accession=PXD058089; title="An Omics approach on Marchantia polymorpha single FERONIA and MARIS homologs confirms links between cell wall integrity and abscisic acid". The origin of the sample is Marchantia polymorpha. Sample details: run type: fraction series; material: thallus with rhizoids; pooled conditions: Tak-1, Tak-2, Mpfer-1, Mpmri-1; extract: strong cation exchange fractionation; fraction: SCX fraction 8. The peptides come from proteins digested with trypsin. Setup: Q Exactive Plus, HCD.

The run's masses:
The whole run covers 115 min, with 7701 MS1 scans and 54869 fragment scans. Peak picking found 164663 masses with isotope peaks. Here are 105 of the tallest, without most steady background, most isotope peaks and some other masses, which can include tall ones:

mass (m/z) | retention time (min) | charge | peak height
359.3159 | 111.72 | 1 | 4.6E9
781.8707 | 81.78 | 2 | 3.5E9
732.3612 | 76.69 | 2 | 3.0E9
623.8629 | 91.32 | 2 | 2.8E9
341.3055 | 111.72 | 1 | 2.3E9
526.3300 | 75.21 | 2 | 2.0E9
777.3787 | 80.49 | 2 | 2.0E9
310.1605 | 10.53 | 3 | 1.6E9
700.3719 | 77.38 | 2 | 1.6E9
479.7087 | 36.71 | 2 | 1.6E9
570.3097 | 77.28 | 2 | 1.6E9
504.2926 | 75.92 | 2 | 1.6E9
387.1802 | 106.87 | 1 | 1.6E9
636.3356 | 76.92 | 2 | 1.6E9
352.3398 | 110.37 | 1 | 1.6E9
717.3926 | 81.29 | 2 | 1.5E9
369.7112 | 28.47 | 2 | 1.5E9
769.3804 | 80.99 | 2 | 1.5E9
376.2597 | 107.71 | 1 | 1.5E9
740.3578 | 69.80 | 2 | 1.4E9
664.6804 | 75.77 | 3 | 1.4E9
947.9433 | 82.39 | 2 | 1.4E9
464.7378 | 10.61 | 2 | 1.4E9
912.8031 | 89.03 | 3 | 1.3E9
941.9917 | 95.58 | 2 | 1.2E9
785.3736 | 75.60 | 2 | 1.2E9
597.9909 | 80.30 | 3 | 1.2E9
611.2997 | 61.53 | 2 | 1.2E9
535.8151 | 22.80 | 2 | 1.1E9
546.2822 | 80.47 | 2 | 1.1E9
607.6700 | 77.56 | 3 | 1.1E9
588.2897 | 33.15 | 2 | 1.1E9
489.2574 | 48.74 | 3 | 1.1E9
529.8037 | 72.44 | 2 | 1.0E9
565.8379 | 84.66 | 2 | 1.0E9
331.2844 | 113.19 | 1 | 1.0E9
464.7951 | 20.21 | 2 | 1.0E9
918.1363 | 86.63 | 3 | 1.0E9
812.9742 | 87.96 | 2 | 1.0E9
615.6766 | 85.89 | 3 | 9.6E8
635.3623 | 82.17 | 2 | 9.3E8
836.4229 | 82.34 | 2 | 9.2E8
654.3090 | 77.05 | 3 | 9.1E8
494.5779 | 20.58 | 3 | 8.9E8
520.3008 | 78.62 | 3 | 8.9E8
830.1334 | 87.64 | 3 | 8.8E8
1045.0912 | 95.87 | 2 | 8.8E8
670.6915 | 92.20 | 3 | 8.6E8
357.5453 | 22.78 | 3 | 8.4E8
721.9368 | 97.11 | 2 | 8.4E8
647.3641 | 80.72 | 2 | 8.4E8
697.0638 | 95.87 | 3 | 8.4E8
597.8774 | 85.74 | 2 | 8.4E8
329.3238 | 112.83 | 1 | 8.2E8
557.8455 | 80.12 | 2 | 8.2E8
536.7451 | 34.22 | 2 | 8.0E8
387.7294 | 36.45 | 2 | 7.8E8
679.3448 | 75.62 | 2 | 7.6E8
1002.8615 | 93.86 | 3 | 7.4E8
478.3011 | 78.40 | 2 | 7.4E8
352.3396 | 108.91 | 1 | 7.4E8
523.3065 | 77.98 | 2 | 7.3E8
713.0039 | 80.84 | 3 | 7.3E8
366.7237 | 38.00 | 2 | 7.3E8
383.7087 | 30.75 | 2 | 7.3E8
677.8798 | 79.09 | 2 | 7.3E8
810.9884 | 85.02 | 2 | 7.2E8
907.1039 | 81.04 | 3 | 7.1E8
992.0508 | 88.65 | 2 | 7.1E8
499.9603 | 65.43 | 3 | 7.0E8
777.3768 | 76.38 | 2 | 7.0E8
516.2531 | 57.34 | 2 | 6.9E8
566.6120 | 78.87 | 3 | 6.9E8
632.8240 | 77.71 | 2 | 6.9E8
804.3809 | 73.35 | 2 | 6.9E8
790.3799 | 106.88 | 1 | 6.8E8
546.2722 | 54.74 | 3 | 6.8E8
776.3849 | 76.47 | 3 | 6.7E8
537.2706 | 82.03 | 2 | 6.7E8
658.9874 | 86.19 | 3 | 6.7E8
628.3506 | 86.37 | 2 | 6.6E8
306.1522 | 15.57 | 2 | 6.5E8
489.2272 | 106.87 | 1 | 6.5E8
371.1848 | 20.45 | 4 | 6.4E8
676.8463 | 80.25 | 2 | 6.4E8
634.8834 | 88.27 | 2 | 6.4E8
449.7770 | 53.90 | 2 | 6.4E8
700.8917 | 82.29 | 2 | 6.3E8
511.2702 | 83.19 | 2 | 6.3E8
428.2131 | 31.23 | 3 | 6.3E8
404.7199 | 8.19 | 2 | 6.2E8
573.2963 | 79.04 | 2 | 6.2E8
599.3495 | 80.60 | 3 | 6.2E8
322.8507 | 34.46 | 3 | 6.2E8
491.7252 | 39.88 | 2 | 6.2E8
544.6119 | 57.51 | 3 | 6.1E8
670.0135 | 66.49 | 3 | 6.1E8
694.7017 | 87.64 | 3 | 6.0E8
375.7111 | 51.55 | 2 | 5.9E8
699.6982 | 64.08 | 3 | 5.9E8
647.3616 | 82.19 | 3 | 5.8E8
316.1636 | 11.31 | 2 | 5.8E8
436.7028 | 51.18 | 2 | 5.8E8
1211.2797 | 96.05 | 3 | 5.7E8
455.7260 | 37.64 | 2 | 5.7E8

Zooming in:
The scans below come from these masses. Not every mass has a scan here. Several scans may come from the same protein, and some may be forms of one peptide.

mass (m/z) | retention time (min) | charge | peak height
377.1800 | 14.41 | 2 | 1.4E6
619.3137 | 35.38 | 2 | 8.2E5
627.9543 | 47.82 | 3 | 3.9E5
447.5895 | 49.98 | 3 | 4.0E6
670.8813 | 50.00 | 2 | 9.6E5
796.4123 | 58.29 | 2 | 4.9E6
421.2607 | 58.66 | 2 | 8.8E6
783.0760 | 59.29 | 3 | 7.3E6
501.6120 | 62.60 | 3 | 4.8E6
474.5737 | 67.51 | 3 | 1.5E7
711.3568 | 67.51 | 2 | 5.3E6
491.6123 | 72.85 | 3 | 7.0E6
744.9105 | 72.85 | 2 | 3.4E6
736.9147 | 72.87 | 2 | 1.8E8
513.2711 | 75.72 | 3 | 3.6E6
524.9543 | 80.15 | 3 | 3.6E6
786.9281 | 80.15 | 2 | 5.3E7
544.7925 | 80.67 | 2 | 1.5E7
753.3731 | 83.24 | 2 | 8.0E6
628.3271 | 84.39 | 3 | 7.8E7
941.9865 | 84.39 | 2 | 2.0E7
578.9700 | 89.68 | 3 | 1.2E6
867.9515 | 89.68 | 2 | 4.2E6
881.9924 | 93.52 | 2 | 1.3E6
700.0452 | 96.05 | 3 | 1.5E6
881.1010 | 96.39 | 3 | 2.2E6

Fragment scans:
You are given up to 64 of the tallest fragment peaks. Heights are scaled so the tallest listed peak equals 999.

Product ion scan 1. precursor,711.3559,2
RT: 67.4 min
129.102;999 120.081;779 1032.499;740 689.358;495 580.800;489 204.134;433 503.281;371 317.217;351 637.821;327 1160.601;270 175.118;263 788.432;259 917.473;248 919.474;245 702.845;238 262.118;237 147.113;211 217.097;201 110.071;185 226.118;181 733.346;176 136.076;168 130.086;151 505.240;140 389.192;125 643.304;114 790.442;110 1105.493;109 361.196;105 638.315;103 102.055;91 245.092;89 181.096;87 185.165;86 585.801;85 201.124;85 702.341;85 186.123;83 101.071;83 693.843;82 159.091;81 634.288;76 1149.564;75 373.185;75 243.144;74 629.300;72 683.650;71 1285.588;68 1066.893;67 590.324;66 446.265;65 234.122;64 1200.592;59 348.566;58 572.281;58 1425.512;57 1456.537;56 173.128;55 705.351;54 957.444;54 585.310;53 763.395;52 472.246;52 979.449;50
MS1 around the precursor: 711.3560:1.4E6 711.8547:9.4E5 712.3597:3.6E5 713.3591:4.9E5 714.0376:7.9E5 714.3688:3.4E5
Call: FNKDEVWGELGK
Probability correct: 99%
Protein: DFDF domain-containing protein (AXG93_2116s1060, A0A176VMD4)
Fragment matches: 102.06 imm. E, 120.08 imm. F, 129.10 y1-H2O, 130.09 y1-NH3, 147.11 y1, 159.09 imm. W, 186.12 y2-H2O, 204.13 y2, 234.12 a2, 243.14 int. NK, 245.09 b2-NH3, 262.12 b2, 317.22 y3, 373.19 b3-NH3, 446.27 y4, 503.28 y5, 505.24 b4, 580.80 y10(2+), 629.30 b11-H2O(2+), 634.29 b5, 637.82 y11(2+), 689.36 y6, 702.85 precursor-NH3(2+), 705.35 a6, 733.35 b6, 788.43 y7, 917.47 y8, 1032.50 y9, 1105.49 b9, 1160.60 y10

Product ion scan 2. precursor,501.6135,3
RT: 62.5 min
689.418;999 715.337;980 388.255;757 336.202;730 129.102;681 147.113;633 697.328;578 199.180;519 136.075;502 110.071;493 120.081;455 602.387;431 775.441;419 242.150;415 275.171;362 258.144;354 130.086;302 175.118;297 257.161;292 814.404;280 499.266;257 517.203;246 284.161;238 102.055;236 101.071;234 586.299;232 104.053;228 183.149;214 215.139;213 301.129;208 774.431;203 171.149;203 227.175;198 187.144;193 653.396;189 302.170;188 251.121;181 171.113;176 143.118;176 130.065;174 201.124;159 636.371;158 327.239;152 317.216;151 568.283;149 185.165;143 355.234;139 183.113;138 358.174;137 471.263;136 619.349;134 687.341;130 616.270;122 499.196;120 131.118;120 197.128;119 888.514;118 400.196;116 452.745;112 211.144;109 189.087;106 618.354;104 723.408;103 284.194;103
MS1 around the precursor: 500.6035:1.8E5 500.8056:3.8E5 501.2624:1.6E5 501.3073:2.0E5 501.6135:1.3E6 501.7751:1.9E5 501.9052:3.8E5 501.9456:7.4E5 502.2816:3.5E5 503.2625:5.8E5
Call: VVHYSEVSTILQK
Probability correct: 99%
Protein: NAD-dependent epimerase/dehydratase domain-containing protein (AXG93_4846s1220, A0A176VD60)
Fragment matches: 101.07 imm. Q, 102.06 imm. E, 110.07 imm. H, 129.10 y1-H2O, 130.09 y1-NH3, 136.08 imm. Y, 147.11 y1, 171.15 a2, 187.14 int. TI-CO, 189.09 int. ST, 197.13 int. TI-H2O, 199.18 int. IL-CO, 215.14 int. TI, 227.18 int. IL, 242.15 int. LQ, 257.16 y2-H2O, 258.14 y2-NH3, 275.17 y2, 284.16 int. STI-H2O, 301.13 int. HY, 302.17 int. STI, 336.20 b3, 355.23 int. ILQ, 358.17 b6(2+), 388.26 y3, 400.20 int. VHY, 499.27 b4, 517.20 int. HYSE, 568.28 b5-H2O, 586.30 b5, 602.39 y5, 687.34 a6, 689.42 y6, 697.33 b6-H2O, 715.34 b6, 814.40 b7

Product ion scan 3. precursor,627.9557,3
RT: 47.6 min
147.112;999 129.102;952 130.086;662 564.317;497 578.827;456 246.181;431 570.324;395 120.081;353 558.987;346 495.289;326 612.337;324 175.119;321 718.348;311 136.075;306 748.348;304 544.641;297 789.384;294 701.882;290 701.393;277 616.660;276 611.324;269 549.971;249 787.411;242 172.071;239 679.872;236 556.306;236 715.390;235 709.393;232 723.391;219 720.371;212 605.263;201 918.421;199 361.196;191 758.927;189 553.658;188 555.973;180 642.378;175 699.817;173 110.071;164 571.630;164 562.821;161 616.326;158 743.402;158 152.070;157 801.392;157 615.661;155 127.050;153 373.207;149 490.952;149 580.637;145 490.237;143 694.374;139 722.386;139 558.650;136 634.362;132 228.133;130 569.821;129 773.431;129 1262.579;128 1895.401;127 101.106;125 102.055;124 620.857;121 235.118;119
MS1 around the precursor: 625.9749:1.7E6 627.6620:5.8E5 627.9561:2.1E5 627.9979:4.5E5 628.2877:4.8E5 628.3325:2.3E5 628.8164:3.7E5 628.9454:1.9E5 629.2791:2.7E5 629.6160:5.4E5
Call: GNTNPHSQQEALDEWR
Probability correct: 99%
Protein: Apple domain-containing protein (AXG93_2278s1140, A0A176WIB3)
Fragment matches: 102.06 imm. E, 110.07 imm. H, 172.07 b2, 175.12 y1, 361.20 y2, 490.24 y3, 605.26 y4, 699.82 y11(2+), 718.35 y5, 748.35 y12(2+), 789.38 y6, 918.42 y7

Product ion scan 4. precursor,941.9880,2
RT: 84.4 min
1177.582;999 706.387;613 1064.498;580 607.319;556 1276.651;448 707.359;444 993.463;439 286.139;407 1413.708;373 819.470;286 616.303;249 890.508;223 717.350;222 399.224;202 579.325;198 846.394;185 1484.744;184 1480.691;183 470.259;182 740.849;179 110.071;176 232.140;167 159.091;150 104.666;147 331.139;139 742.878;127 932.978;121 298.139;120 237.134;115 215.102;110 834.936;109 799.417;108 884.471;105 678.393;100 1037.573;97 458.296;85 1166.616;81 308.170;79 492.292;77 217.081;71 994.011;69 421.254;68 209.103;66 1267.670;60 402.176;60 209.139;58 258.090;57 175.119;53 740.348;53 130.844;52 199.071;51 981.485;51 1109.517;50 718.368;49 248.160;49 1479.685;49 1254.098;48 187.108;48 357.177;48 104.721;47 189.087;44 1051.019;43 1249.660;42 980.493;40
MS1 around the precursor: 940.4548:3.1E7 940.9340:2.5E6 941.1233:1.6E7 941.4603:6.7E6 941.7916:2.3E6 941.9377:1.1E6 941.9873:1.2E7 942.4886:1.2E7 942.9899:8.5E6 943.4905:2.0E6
Call: DVALAHVLAFETPSAEGR
Probability correct: 99%
Protein: NAD-dependent epimerase/dehydratase domain-containing protein (AXG93_4846s1220, A0A176VD60)
Fragment matches: 110.07 imm. H, 175.12 y1, 187.11 a2, 209.10 int. AH, 209.14 int. HV-CO, 215.10 b2, 232.14 y2, 237.13 int. HV, 286.14 b3, 308.17 int. AHV, 357.18 int. TPSA, 399.22 b4, 421.25 int. LAHV, 470.26 b5, 579.33 a6, 607.32 b6, 616.30 y6, 678.39 a7, 706.39 b7, 707.36 y13(2+), 717.35 y7, 742.88 y14(2+), 799.42 y15(2+), 819.47 b8, 834.94 y16(2+), 846.39 y8, 884.47 y17(2+), 890.51 b9, 932.98 precursor-H2O(2+), 993.46 y9, 1037.57 b10, 1064.50 y10, 1166.62 b11, 1177.58 y11, 1249.66 b12-H2O, 1267.67 b12, 1276.65 y12, 1413.71 y13, 1484.74 y14
Likely interfering peptide: SGWAPC(cam)IEFDTQGAVSR (2+, m/z 940.94): 331.14 b3, 402.18 b4, 1109.52 y10, 1479.69 y13

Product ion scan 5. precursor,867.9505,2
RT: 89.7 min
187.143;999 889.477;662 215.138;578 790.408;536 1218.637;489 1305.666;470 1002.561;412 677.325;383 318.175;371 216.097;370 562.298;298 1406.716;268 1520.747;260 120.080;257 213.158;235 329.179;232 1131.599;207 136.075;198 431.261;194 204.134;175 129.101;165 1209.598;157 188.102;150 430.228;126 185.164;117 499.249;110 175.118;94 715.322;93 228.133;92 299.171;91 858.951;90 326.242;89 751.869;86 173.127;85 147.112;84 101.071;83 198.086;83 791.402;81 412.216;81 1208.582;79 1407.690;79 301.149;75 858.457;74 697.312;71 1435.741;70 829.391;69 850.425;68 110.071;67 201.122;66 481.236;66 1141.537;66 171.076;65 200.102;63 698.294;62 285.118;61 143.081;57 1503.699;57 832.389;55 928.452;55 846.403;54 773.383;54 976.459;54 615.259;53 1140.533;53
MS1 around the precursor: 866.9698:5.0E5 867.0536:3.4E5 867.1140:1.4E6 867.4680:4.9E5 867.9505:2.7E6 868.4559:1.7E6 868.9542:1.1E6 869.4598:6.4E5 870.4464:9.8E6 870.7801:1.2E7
Call: TLNTSSEIVLDMLNGK
Probability correct: 99%
Protein: NAD-dependent epimerase/dehydratase domain-containing protein (AXG93_4846s1220, A0A176VD60)
Fragment matches: 129.10 y1-H2O, 147.11 y1, 185.16 int. IV-CO, 187.14 a2, 188.10 int. NT-CO, 198.09 int. NT-H2O, 204.13 y2, 213.16 int. IV, 215.14 b2, 216.10 int. NT, 228.13 int. LN, 301.15 y3-NH3, 318.18 y3, 326.24 int. IVL, 329.18 b3, 412.22 b4-H2O, 430.23 b4, 431.26 y4, 499.25 b5-H2O, 562.30 y5, 677.33 y6, 715.32 b7-H2O, 751.87 y14-H2O(2+), 773.38 y7-NH3, 790.41 y7, 829.39 b8-NH3, 889.48 y8, 928.45 b9-NH3, 1002.56 y9, 1131.60 y10, 1218.64 y11, 1305.67 y12, 1406.72 y13, 1520.75 y14

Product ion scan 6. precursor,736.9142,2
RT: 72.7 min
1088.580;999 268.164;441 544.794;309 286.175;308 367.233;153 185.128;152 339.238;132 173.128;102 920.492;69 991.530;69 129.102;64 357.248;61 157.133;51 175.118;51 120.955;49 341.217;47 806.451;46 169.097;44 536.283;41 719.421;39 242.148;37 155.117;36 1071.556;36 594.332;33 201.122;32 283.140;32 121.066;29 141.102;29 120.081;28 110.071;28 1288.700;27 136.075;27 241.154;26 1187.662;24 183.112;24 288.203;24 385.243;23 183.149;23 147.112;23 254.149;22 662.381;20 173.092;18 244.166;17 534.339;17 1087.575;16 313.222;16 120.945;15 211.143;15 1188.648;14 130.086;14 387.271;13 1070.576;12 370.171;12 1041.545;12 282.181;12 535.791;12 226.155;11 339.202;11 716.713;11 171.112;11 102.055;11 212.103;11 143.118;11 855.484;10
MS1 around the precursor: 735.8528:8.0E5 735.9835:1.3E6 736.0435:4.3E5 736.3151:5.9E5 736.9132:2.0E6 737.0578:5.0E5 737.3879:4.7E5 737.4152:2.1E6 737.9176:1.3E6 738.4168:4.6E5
Call: LATVPANSGQFVIR
Probability correct: 99%
Protein: FAS1 domain-containing protein (AXG93_4587s1020, A0A176WN94)
Fragment matches: 120.08 imm. F, 141.10 int. PA-CO, 157.13 a2, 169.10 int. PA, 173.09 int. AT, 173.13 int. TV-CO, 175.12 y1, 183.11 int. TV-H2O, 185.13 b2, 201.12 int. TV, 268.16 b3-H2O, 283.14 int. PAN, 286.18 b3, 288.20 y2, 357.25 a4, 367.23 b4-H2O, 370.17 int. PANS, 385.24 b4, 387.27 y3, 534.34 y4, 535.79 y10-H2O(2+), 536.28 y10-NH3(2+), 544.79 y10(2+), 594.33 y11(2+), 719.42 y6, 806.45 y7, 920.49 y8, 991.53 y9, 1070.58 y10-H2O, 1071.56 y10-NH3, 1088.58 y10, 1187.66 y11, 1288.70 y12

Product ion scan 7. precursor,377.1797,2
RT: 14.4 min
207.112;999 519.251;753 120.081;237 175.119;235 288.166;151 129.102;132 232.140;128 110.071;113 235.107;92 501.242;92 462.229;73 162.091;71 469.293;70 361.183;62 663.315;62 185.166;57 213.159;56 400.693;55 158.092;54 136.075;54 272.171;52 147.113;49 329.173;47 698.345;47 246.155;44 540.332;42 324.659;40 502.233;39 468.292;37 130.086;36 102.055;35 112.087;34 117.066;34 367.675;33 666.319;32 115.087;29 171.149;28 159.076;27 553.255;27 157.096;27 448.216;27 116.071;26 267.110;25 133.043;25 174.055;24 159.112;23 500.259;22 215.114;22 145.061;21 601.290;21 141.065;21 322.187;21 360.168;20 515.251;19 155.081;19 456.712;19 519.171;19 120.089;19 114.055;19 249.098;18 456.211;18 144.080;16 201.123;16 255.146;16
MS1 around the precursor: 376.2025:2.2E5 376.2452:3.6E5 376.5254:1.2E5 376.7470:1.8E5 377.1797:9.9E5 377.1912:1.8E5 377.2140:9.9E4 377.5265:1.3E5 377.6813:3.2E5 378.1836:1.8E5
Call: SFGTEGR
Probability correct: 99%
Protein: DFDF domain-containing protein (AXG93_2116s1060, A0A176VMD4)
Fragment matches: 102.06 imm. E, 112.09 imm. R-NH3, 120.08 imm. F, 141.07 int. GT-H2O, 158.09 y1-NH3, 159.08 int. GT, 175.12 y1, 207.11 a2, 215.11 y2-NH3, 232.14 y2, 235.11 b2, 324.66 y6-H2O(2+), 361.18 y3, 462.23 y4, 501.24 y5-H2O, 519.25 y5, 666.32 y6

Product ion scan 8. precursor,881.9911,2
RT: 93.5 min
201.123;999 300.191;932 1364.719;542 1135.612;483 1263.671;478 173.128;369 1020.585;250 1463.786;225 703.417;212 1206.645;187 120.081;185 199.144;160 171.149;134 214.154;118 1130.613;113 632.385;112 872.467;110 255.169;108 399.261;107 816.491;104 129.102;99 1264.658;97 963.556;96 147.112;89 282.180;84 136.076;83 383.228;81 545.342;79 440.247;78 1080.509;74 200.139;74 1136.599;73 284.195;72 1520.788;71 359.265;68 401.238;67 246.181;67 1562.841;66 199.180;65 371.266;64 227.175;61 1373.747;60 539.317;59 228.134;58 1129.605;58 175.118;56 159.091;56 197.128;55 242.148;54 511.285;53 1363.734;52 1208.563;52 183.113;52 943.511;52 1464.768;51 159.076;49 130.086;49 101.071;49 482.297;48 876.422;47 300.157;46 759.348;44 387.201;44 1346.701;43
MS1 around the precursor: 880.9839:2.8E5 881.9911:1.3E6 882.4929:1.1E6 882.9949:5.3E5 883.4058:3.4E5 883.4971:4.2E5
Call: TVVVTGAN(deam)GFIASWLVK
Probability correct: 99%
Protein: NAD-dependent epimerase/dehydratase domain-containing protein (AXG93_4846s1220, A0A176VD60)
Fragment matches: 120.08 imm. F, 129.10 y1-H2O, 130.09 y1-NH3, 147.11 y1, 159.08 int. TG, 159.09 imm. W, 171.15 int. VV-CO, 173.13 a2, 183.11 b2-H2O, 199.14 int. VV, 201.12 b2, 246.18 y2, 282.18 b3-H2O, 300.19 b3, 359.27 y3, 371.27 a4, 387.20 int. SWL, 399.26 b4, 482.30 b5-H2O, 539.32 b6-H2O, 545.34 y4, 703.42 y6, 816.49 y7, 963.56 y8, 1020.59 y9, 1135.61 y10, 1206.65 y11, 1263.67 y12, 1346.70 y13-H2O, 1364.72 y13, 1463.79 y14

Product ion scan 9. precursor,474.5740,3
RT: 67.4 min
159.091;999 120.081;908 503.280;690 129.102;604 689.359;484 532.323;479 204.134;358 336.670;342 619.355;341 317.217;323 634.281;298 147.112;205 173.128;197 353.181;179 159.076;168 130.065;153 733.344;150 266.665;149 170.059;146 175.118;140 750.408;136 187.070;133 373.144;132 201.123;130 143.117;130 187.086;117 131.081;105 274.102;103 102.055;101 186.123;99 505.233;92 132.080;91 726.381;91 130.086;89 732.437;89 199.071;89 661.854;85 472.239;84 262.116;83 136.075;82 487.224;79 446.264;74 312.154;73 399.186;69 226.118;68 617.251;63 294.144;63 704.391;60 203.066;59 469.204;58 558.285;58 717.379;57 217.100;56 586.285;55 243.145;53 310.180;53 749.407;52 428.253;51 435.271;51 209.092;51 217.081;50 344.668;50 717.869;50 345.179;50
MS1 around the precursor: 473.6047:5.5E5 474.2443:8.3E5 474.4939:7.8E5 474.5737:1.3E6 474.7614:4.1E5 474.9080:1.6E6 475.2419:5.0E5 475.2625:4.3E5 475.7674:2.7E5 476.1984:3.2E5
The same neutral mass as scan 1, at another charge and at about the same time. The peaks in common include scan 1's b5, b6, y1, y2, y3, y4, y5 and y6.
Call: FNKDEVWGELGK
Probability correct: 99%
Protein: DFDF domain-containing protein (AXG93_2116s1060, A0A176VMD4)
Fragment matches: 102.06 imm. E, 120.08 imm. F, 129.10 y1-H2O, 130.09 y1-NH3, 147.11 y1, 159.08 int. GE-CO, 159.09 imm. W, 186.12 y2-H2O, 187.07 int. GE, 204.13 y2, 243.15 int. NK, 262.12 b2, 317.22 y3, 336.67 y6-NH3(2+), 345.18 y6(2+), 428.25 y4-H2O, 446.26 y4, 472.24 int. KDEV, 487.22 b4-H2O, 503.28 y5, 505.23 b4, 617.25 b5-NH3, 634.28 b5, 689.36 y6, 733.34 b6

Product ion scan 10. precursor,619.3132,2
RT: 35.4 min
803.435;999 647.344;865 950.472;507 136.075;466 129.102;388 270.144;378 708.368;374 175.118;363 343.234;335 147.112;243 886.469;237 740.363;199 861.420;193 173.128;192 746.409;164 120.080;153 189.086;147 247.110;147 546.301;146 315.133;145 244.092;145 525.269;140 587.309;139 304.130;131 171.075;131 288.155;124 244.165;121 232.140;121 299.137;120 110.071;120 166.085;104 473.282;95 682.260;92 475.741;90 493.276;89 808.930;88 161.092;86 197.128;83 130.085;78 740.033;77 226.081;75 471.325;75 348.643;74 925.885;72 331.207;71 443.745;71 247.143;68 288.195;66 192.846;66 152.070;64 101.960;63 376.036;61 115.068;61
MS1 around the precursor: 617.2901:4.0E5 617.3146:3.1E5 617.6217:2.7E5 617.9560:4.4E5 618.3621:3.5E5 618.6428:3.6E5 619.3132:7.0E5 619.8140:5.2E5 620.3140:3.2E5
Call: STVM(ox)GVTSQVGR
Probability correct: 99%
Protein: FAS1 domain-containing protein (AXG93_4587s1020, A0A176WN94)
Fragment matches: 161.09 a2, 171.08 b2-H2O, 175.12 y1, 189.09 b2, 232.14 y2, 247.11 int. VM(ox), 270.14 b3-H2O, 288.16 b3, 304.13 int. VM(ox)G, 331.21 y3, 475.74 y9(2+), 493.28 y10-CH4SO(2+), 525.27 y10(2+), 546.30 y5, 587.31 precursor-CH4SO(2+), 647.34 y6, 746.41 y7, 803.44 y8, 886.47 y9-CH4SO, 950.47 y9

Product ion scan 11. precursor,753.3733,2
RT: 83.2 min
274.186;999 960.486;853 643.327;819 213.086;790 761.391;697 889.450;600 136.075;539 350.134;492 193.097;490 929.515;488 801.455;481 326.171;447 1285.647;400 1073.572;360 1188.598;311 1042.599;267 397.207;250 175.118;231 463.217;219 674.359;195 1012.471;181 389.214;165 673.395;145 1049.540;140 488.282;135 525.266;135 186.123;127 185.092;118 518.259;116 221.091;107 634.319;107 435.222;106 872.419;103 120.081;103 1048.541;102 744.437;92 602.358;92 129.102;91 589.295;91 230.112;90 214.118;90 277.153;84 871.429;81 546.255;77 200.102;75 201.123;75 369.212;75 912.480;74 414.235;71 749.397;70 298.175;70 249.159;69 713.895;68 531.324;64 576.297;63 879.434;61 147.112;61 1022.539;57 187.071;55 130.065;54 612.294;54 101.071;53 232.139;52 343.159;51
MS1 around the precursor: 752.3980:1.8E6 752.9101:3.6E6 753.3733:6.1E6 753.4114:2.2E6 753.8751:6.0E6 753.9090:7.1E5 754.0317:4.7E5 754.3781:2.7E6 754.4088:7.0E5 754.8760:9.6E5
Call: GYPDLAQSWVDVR
Probability correct: 99%
Protein: NAD-dependent epimerase/dehydratase domain-containing protein (AXG93_4846s1220, A0A176VD60)
Fragment matches: 101.07 imm. Q, 136.08 imm. Y, 175.12 y1, 185.09 int. PD-CO, 193.10 a2, 200.10 int. AQ, 213.09 int. PD, 221.09 b2, 274.19 y2, 326.17 int. PDL, 389.21 y3, 397.21 int. PDLA, 488.28 y4, 518.26 a5, 525.27 int. PDLAQ, 546.26 b5, 612.29 int. PDLAQS, 634.32 y11-H2O(2+), 643.33 y11(2+), 674.36 y5, 761.39 y6, 872.42 y7-NH3, 889.45 y7, 960.49 y8, 1073.57 y9, 1188.60 y10, 1285.65 y11

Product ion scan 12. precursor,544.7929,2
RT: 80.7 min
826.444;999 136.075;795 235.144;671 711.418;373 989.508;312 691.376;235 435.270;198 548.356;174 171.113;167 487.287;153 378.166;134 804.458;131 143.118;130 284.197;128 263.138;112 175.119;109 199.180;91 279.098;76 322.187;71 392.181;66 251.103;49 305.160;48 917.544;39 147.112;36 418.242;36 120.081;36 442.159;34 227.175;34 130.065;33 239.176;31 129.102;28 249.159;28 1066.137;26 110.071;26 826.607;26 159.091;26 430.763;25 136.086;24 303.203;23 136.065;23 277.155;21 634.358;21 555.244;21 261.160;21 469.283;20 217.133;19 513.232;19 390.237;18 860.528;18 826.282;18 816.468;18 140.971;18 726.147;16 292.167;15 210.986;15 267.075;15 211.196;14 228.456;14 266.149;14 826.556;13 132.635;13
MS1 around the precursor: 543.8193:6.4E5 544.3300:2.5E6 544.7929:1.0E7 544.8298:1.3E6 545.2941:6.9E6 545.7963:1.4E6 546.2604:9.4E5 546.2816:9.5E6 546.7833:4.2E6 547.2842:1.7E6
Call: VYDYIIFR
Probability correct: 99%
Protein: DFDF domain-containing protein (AXG93_2116s1060, A0A176VMD4)
Fragment matches: 120.08 imm. F, 136.08 imm. Y, 175.12 y1, 199.18 int. II-CO, 227.18 int. II, 235.14 a2, 249.16 int. YI-CO, 251.10 int. YD-CO, 261.16 int. IF, 263.14 b2, 277.16 int. YI, 279.10 int. YD, 305.16 y2-NH3, 322.19 y2, 378.17 b3, 392.18 int. DYI, 418.24 y3-NH3, 435.27 y3, 442.16 int. YDY, 548.36 y4, 555.24 int. YDYI, 711.42 y5, 826.44 y6, 989.51 y7
Likely interfering peptide: VALIGFPSVGK (2+, m/z 544.33): 147.11 y1, 171.11 b2, 284.20 b3, 303.20 y3, 390.24 y4, 487.29 y5, 634.36 y6, 691.38 y7, 804.46 y8, 917.54 y9

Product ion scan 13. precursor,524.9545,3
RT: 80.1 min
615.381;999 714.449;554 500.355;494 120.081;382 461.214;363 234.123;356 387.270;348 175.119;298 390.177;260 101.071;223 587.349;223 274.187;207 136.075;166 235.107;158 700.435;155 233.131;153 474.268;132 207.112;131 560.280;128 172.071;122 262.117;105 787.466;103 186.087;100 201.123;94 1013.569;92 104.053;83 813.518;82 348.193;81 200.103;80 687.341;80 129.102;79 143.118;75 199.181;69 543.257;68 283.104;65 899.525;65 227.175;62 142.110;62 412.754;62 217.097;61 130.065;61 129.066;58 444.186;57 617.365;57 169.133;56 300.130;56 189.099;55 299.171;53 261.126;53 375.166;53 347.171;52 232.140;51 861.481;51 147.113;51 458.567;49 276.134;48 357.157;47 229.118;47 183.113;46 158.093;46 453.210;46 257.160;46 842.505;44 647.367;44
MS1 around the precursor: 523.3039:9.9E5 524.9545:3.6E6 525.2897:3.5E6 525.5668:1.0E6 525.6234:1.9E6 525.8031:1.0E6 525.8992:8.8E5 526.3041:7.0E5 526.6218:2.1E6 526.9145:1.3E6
Call: NFQAVNGQVDLLVR
Probability correct: 99%
Protein: FAS1 domain-containing protein (AXG93_4587s1020, A0A176WN94)
Fragment matches: 101.07 imm. Q, 120.08 imm. F, 158.09 y1-NH3, 172.07 int. NG, 175.12 y1, 186.09 int. GQ, 199.18 int. LL-CO, 200.10 int. QA, 201.12 int. DL-CO, 227.18 int. LL, 229.12 int. DL, 234.12 a2, 257.16 y2-NH3, 262.12 b2, 274.19 y2, 276.13 int. FQ, 299.17 int. QAV, 300.13 int. NGQ, 347.17 int. FQA, 387.27 y3, 390.18 b3, 412.75 y7-H2O(2+), 444.19 b4-NH3, 461.21 b4, 500.36 y4, 543.26 b5-NH3, 560.28 b5, 615.38 y5, 647.37 y12-H2O(2+), 714.45 y6, 842.51 y7, 899.53 y8, 1013.57 y9

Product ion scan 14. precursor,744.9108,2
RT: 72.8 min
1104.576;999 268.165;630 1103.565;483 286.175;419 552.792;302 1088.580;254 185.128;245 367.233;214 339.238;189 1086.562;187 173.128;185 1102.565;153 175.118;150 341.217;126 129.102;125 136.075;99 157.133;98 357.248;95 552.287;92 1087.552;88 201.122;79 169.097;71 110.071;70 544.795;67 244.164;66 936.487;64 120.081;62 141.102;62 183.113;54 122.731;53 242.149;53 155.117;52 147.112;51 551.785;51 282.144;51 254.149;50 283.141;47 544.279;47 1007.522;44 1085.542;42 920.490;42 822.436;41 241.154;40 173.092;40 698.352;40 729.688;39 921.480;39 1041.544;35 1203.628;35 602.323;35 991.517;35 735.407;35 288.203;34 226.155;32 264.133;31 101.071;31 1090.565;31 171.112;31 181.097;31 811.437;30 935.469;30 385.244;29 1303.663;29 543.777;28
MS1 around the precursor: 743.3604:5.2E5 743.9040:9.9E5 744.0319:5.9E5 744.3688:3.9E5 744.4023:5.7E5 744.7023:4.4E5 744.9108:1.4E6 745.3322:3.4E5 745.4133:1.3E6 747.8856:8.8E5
Call: no reliable match

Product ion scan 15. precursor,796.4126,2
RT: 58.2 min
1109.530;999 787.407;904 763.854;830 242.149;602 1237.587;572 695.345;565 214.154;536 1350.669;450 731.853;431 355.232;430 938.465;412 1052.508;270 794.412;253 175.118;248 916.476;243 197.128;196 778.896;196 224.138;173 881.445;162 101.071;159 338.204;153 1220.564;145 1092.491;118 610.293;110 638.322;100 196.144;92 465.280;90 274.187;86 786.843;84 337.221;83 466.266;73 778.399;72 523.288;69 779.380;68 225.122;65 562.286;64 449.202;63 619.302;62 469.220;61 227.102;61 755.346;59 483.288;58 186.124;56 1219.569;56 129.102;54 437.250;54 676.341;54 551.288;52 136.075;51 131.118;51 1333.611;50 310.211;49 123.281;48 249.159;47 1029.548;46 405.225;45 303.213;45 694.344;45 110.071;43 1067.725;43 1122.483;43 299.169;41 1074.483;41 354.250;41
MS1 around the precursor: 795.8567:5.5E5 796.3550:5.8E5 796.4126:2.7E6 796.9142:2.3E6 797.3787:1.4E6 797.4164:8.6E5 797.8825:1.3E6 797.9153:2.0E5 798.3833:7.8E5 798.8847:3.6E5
Call: QLLQGNGSVGSNYVR
Probability correct: 99%
Protein: DFDF domain-containing protein (AXG93_2116s1060, A0A176VMD4)
Fragment matches: 101.07 a1, 136.08 imm. Y, 175.12 y1, 214.15 a2, 224.14 b2-H2O, 225.12 b2-NH3, 242.15 b2, 274.19 y2, 299.17 int. LQG, 337.22 b3-H2O, 338.20 b3-NH3, 355.23 b3, 437.25 y3, 465.28 b4-H2O, 466.27 b4-NH3, 483.29 b4, 523.29 b5-NH3, 551.29 y4, 610.29 y12-H2O(2+), 619.30 y12(2+), 638.32 y5, 694.34 b7-NH3, 695.35 y6, 787.41 precursor-H2O(2+), 794.41 y7, 881.45 y8, 938.47 y9, 1052.51 y10, 1109.53 y11, 1219.57 y12-H2O, 1220.56 y12-NH3, 1237.59 y12, 1350.67 y13

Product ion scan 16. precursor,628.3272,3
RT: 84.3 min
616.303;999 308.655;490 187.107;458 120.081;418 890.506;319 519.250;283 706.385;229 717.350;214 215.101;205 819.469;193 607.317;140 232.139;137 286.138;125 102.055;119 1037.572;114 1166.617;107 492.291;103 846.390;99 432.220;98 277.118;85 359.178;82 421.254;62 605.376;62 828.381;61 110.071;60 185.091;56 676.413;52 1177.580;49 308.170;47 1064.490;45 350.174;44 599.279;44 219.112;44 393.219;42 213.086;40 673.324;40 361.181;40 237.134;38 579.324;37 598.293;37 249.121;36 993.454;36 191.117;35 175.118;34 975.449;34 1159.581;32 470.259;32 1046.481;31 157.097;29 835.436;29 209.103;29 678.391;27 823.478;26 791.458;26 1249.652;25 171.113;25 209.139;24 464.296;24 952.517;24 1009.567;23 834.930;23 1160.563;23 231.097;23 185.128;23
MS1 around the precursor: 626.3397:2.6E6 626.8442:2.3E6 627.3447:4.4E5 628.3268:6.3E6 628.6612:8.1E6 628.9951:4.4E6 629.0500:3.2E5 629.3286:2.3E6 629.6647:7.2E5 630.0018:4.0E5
The same neutral mass as scan 4, at another charge and at about the same time. Recurring here: that scan's y2, y6, y7, y8, y9, y10, y11 and y16(2+).
Call: DVALAHVLAFETPSAEGR
Probability correct: 99%
Protein: NAD-dependent epimerase/dehydratase domain-containing protein (AXG93_4846s1220, A0A176VD60)
Fragment matches: 102.06 imm. E, 110.07 imm. H, 120.08 imm. F, 157.10 int. PS-CO, 171.11 int. VA, 175.12 y1, 185.09 int. PS, 185.13 int. AL, 187.11 a2, 191.12 int. AF-CO, 209.10 int. AH, 209.14 int. HV-CO, 213.09 int. ET-H2O, 215.10 b2, 219.11 int. AF, 231.10 int. ET, 232.14 y2, 237.13 int. HV, 249.12 int. FE-CO, 277.12 int. FE, 286.14 b3, 308.17 int. AHV, 308.66 y6(2+), 350.17 y7-H2O(2+), 359.18 y7(2+), 361.18 y3, 421.25 int. LAHV, 432.22 y4, 470.26 b5, 519.25 y5, 579.32 a6, 598.29 y6-H2O, 599.28 y6-NH3, 607.32 b6, 616.30 y6, 678.39 a7, 706.39 b7, 717.35 y7, 819.47 b8, 828.38 y8-H2O, 834.93 y16(2+), 835.44 y16(2+) isotope, 846.39 y8, 890.51 b9, 975.45 y9-H2O, 993.45 y9, 1037.57 b10, 1046.48 y10-H2O, 1064.49 y10, 1160.56 y11-NH3, 1166.62 b11, 1177.58 y11, 1249.65 b12-H2O

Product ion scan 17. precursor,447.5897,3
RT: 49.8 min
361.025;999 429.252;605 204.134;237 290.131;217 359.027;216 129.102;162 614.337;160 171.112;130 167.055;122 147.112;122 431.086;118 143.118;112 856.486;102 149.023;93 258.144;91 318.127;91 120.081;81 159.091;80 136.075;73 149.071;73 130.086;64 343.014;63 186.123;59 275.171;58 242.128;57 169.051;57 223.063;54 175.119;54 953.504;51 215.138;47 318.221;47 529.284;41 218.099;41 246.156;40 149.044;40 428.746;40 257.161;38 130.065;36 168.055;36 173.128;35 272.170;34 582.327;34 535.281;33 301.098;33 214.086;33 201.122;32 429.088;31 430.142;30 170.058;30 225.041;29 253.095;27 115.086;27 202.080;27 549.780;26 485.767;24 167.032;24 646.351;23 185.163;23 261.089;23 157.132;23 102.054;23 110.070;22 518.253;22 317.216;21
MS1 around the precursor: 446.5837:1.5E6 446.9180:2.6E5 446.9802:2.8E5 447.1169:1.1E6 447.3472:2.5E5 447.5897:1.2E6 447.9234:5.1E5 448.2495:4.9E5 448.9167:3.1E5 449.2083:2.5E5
Call: IGLSNPLKQDQK
Probability correct: 99%
Protein: DFDF domain-containing protein (AXG93_2116s1060, A0A176VMD4)
Fragment matches: 129.10 y1-H2O, 130.09 y1-NH3, 143.12 a2, 147.11 y1, 171.11 b2, 257.16 y2-H2O, 258.14 y2-NH3, 275.17 y2, 428.75 y7(2+), 485.77 y8(2+), 518.25 y4, 529.28 y9(2+), 582.33 b6, 614.34 y11(2+), 646.35 y5, 856.49 y7, 953.50 y8-NH3

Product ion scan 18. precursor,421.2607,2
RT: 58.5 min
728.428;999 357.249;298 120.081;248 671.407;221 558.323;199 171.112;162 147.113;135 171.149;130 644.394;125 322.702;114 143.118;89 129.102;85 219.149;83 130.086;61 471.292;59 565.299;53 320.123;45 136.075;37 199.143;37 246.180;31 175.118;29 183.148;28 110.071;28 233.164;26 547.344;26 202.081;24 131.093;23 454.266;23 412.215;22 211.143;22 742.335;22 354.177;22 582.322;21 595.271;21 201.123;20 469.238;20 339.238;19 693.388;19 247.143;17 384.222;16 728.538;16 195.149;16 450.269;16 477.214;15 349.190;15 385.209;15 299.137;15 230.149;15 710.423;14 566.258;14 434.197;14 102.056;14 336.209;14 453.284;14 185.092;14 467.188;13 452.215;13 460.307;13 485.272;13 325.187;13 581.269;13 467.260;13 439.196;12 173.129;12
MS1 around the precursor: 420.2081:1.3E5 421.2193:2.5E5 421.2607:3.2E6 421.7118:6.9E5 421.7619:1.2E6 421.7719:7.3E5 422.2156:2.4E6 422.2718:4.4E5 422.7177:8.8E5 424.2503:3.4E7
Relative to scan 17, this peptide measures about 499.24 Da lighter. Shared peaks include that scan's b2, b6 and y1. Moved by the same mass: that scan's y7 to 357.25 (y3 here).
Call: IGLSNPLK
Probability correct: 99%
Protein: DFDF domain-containing protein (AXG93_2116s1060, A0A176VMD4)
Fragment matches: 129.10 y1-H2O, 130.09 y1-NH3, 143.12 a2, 147.11 y1, 171.11 b2, 173.13 int. LS-CO, 183.15 int. PL-CO, 201.12 int. LS, 202.08 int. SN, 211.14 int. PL, 299.14 int. SNP, 325.19 int. NPL, 336.21 y6(2+), 339.24 y3-H2O, 357.25 y3, 412.22 int. LSNP, 453.28 y4-H2O, 454.27 y4-NH3, 467.26 b5-H2O, 471.29 y4, 485.27 b5, 558.32 y5, 565.30 b6-NH3, 582.32 b6, 671.41 y6, 710.42 y7-H2O, 728.43 y7

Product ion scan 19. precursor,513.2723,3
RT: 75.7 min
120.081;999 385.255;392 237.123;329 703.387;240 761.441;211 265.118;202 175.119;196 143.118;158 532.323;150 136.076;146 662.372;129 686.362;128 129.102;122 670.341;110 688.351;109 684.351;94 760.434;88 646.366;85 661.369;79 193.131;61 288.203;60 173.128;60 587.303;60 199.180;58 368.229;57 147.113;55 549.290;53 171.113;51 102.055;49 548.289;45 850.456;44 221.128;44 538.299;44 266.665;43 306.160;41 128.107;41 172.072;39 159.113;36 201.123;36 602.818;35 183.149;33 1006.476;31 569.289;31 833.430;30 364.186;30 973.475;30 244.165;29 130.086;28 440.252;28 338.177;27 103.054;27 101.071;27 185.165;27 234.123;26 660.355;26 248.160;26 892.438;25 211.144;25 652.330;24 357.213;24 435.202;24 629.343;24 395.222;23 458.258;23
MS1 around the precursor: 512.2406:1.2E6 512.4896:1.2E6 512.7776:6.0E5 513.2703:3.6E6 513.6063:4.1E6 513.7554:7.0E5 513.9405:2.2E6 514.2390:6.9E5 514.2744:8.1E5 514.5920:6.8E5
Call: KIDTETFGNFPLR
Probability correct: 99%
Protein: DFDF domain-containing protein (AXG93_2116s1060, A0A176VMD4)
Fragment matches: 102.06 imm. E, 120.08 imm. F, 172.07 int. GN, 175.12 y1, 183.15 int. PL-CO, 193.13 y3(2+), 211.14 int. PL, 266.67 y4(2+), 288.20 y2, 357.21 b3, 368.23 y3-NH3, 385.26 y3, 440.25 b4-H2O, 458.26 b4, 532.32 y4, 569.29 b5-H2O, 587.30 b5, 629.34 y5-NH3, 646.37 y5, 660.36 a6, 670.34 b6-H2O, 686.36 y6-NH3, 688.35 b6, 703.39 y6, 833.43 y7-NH3, 850.46 y7, 892.44 b8, 1006.48 b9

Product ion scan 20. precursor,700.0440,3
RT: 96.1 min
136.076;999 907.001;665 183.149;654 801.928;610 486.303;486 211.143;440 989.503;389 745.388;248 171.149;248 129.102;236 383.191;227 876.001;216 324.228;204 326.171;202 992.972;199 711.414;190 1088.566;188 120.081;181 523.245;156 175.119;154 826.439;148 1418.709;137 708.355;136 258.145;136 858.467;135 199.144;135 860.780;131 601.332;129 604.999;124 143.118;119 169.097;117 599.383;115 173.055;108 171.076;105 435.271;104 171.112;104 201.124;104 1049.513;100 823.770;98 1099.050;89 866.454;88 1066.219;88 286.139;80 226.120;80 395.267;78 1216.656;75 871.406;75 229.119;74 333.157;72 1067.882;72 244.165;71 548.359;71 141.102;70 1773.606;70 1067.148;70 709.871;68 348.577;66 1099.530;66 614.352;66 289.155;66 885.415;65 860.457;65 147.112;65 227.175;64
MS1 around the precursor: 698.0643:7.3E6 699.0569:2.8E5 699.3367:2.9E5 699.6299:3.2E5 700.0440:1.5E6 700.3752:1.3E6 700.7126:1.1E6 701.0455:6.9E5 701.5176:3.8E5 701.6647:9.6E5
Against scan 12, the neutral mass is about 1009.54 Da heavier. The peaks in common include scan 12's y1, y3, y4, y5, y6 and y7.
Call: DGLPILASDKVYDYIIFR
Probability correct: 99%
Protein: DFDF domain-containing protein (AXG93_2116s1060, A0A176VMD4)
Fragment matches: 120.08 imm. F, 136.08 imm. Y, 143.12 int. GL-CO, 171.11 int. GL, 173.06 b2, 175.12 y1, 183.15 int. LP-CO, 211.14 int. LP, 227.18 int. IL, 258.15 a3, 286.14 b3, 324.23 int. LPI, 383.19 b4, 395.27 int. PILA, 435.27 y3, 548.36 y4, 605.00 y15(3+), 709.87 y11(2+), 711.41 y5, 745.39 y12(2+), 801.93 y13(2+), 826.44 y6, 858.47 y14(2+), 907.00 y15(2+), 989.50 y7, 1088.57 y8, 1216.66 y9, 1418.71 y11

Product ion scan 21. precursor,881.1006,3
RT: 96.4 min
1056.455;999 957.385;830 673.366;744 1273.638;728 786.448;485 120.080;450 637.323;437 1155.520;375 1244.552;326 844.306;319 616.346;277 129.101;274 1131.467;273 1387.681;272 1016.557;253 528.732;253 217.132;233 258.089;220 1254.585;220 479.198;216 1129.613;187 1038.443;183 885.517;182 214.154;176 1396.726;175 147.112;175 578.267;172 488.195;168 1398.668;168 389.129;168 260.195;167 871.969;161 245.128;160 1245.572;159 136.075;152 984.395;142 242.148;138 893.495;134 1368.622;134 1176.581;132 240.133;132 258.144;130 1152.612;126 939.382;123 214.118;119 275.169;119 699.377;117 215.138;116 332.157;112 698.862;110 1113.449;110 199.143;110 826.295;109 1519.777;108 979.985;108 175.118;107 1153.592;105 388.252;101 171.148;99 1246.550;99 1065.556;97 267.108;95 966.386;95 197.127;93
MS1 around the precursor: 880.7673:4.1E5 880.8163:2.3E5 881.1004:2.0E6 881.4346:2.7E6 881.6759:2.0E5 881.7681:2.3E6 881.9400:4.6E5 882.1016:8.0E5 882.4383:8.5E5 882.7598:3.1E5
Call: EHAEDFDLVVVNPC(cam)MVLGPMLQK
Probability correct: 99%
Protein: NAD-dependent epimerase/dehydratase domain-containing protein (AXG93_4846s1220, A0A176VD60)
Fragment matches: 120.08 imm. F, 129.10 y1-H2O, 147.11 y1, 171.15 int. VV-CO, 199.14 int. VV, 214.12 int. VN, 214.15 int. LQ-CO, 242.15 int. LQ, 245.13 int. ML, 258.09 int. PC(cam), 258.14 y2-NH3, 267.11 b2, 275.17 y2, 388.25 y3, 389.13 int. PC(cam)M, 479.20 b8(2+), 488.20 int. PC(cam)MV, 528.73 b9(2+), 578.27 b10(2+), 616.35 y5, 637.32 y11(2+), 673.37 y6, 786.45 y7, 826.30 b7-H2O, 844.31 b7, 885.52 y8, 939.38 b8-H2O, 957.39 b8, 1016.56 y9, 1038.44 b9-H2O, 1056.46 b9, 1155.52 b10, 1176.58 y10, 1254.59 b11, 1273.64 y11, 1368.62 b12, 1387.68 y12

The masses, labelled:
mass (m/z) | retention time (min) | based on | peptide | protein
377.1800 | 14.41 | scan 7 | SFGTEGR | DFDF domain-containing protein (A0A176VMD4)
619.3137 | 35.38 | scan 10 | STVM(ox)GVTSQVGR | FAS1 domain-containing protein (A0A176WN94)
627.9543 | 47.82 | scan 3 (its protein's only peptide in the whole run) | GNTNPHSQQEALDEWR | Apple domain-containing protein (A0A176WIB3) (rests on one peptide)
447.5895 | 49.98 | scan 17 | IGLSNPLKQDQK | DFDF domain-containing protein (A0A176VMD4)
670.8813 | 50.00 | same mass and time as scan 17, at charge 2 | IGLSNPLKQDQK | DFDF domain-containing protein (A0A176VMD4)
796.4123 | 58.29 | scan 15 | QLLQGNGSVGSNYVR | DFDF domain-containing protein (A0A176VMD4)
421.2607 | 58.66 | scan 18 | IGLSNPLK | DFDF domain-containing protein (A0A176VMD4)
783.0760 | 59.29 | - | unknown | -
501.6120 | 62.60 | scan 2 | VVHYSEVSTILQK | NAD-dependent epimerase/dehydratase domain-containing protein (A0A176VD60)
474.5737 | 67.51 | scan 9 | FNKDEVWGELGK | DFDF domain-containing protein (A0A176VMD4)
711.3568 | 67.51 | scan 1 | FNKDEVWGELGK | DFDF domain-containing protein (A0A176VMD4)
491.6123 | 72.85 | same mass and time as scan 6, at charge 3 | LATVPANSGQFVIR | FAS1 domain-containing protein (A0A176WN94)
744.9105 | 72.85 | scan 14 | unknown | -
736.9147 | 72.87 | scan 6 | LATVPANSGQFVIR | FAS1 domain-containing protein (A0A176WN94)
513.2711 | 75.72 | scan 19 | KIDTETFGNFPLR | DFDF domain-containing protein (A0A176VMD4)
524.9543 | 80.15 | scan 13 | NFQAVNGQVDLLVR | FAS1 domain-containing protein (A0A176WN94)
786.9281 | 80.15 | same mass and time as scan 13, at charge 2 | NFQAVNGQVDLLVR | FAS1 domain-containing protein (A0A176WN94)
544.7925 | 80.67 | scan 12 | VYDYIIFR | DFDF domain-containing protein (A0A176VMD4)
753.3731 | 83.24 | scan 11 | GYPDLAQSWVDVR | NAD-dependent epimerase/dehydratase domain-containing protein (A0A176VD60)
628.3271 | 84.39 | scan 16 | DVALAHVLAFETPSAEGR | NAD-dependent epimerase/dehydratase domain-containing protein (A0A176VD60)
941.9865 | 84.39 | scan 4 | DVALAHVLAFETPSAEGR | NAD-dependent epimerase/dehydratase domain-containing protein (A0A176VD60)
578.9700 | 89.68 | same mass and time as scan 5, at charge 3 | TLNTSSEIVLDMLNGK | NAD-dependent epimerase/dehydratase domain-containing protein (A0A176VD60)
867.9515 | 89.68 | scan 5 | TLNTSSEIVLDMLNGK | NAD-dependent epimerase/dehydratase domain-containing protein (A0A176VD60)
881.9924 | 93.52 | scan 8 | TVVVTGAN(deam)GFIASWLVK | NAD-dependent epimerase/dehydratase domain-containing protein (A0A176VD60)
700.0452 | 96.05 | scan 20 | DGLPILASDKVYDYIIFR | DFDF domain-containing protein (A0A176VMD4)
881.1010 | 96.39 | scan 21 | EHAEDFDLVVVNPC(cam)MVLGPMLQK | NAD-dependent epimerase/dehydratase domain-containing protein (A0A176VD60)

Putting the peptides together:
- Scans 1, 7, 9, 12, 15, 17, 18, 19 and 20: 8 peptides of DFDF domain-containing protein (AXG93_2116s1060, A0A176VMD4). These scans cover residues 50-56, 59-76, 378-389, 426-440, 475-486 and 560-572 of its 617 residues.
- Scans 2, 4, 5, 8, 11, 16 and 21: 6 peptides of NAD-dependent epimerase/dehydratase domain-containing protein (AXG93_4846s1220, A0A176VD60). These scans cover residues 5-21, 233-271, 274-304 and 311-323 of its 546 residues.
- Scans 6, 10 and 13: 3 peptides of FAS1 domain-containing protein (AXG93_4587s1020, A0A176WN94). These scans cover residues 60-99 of its 153 residues.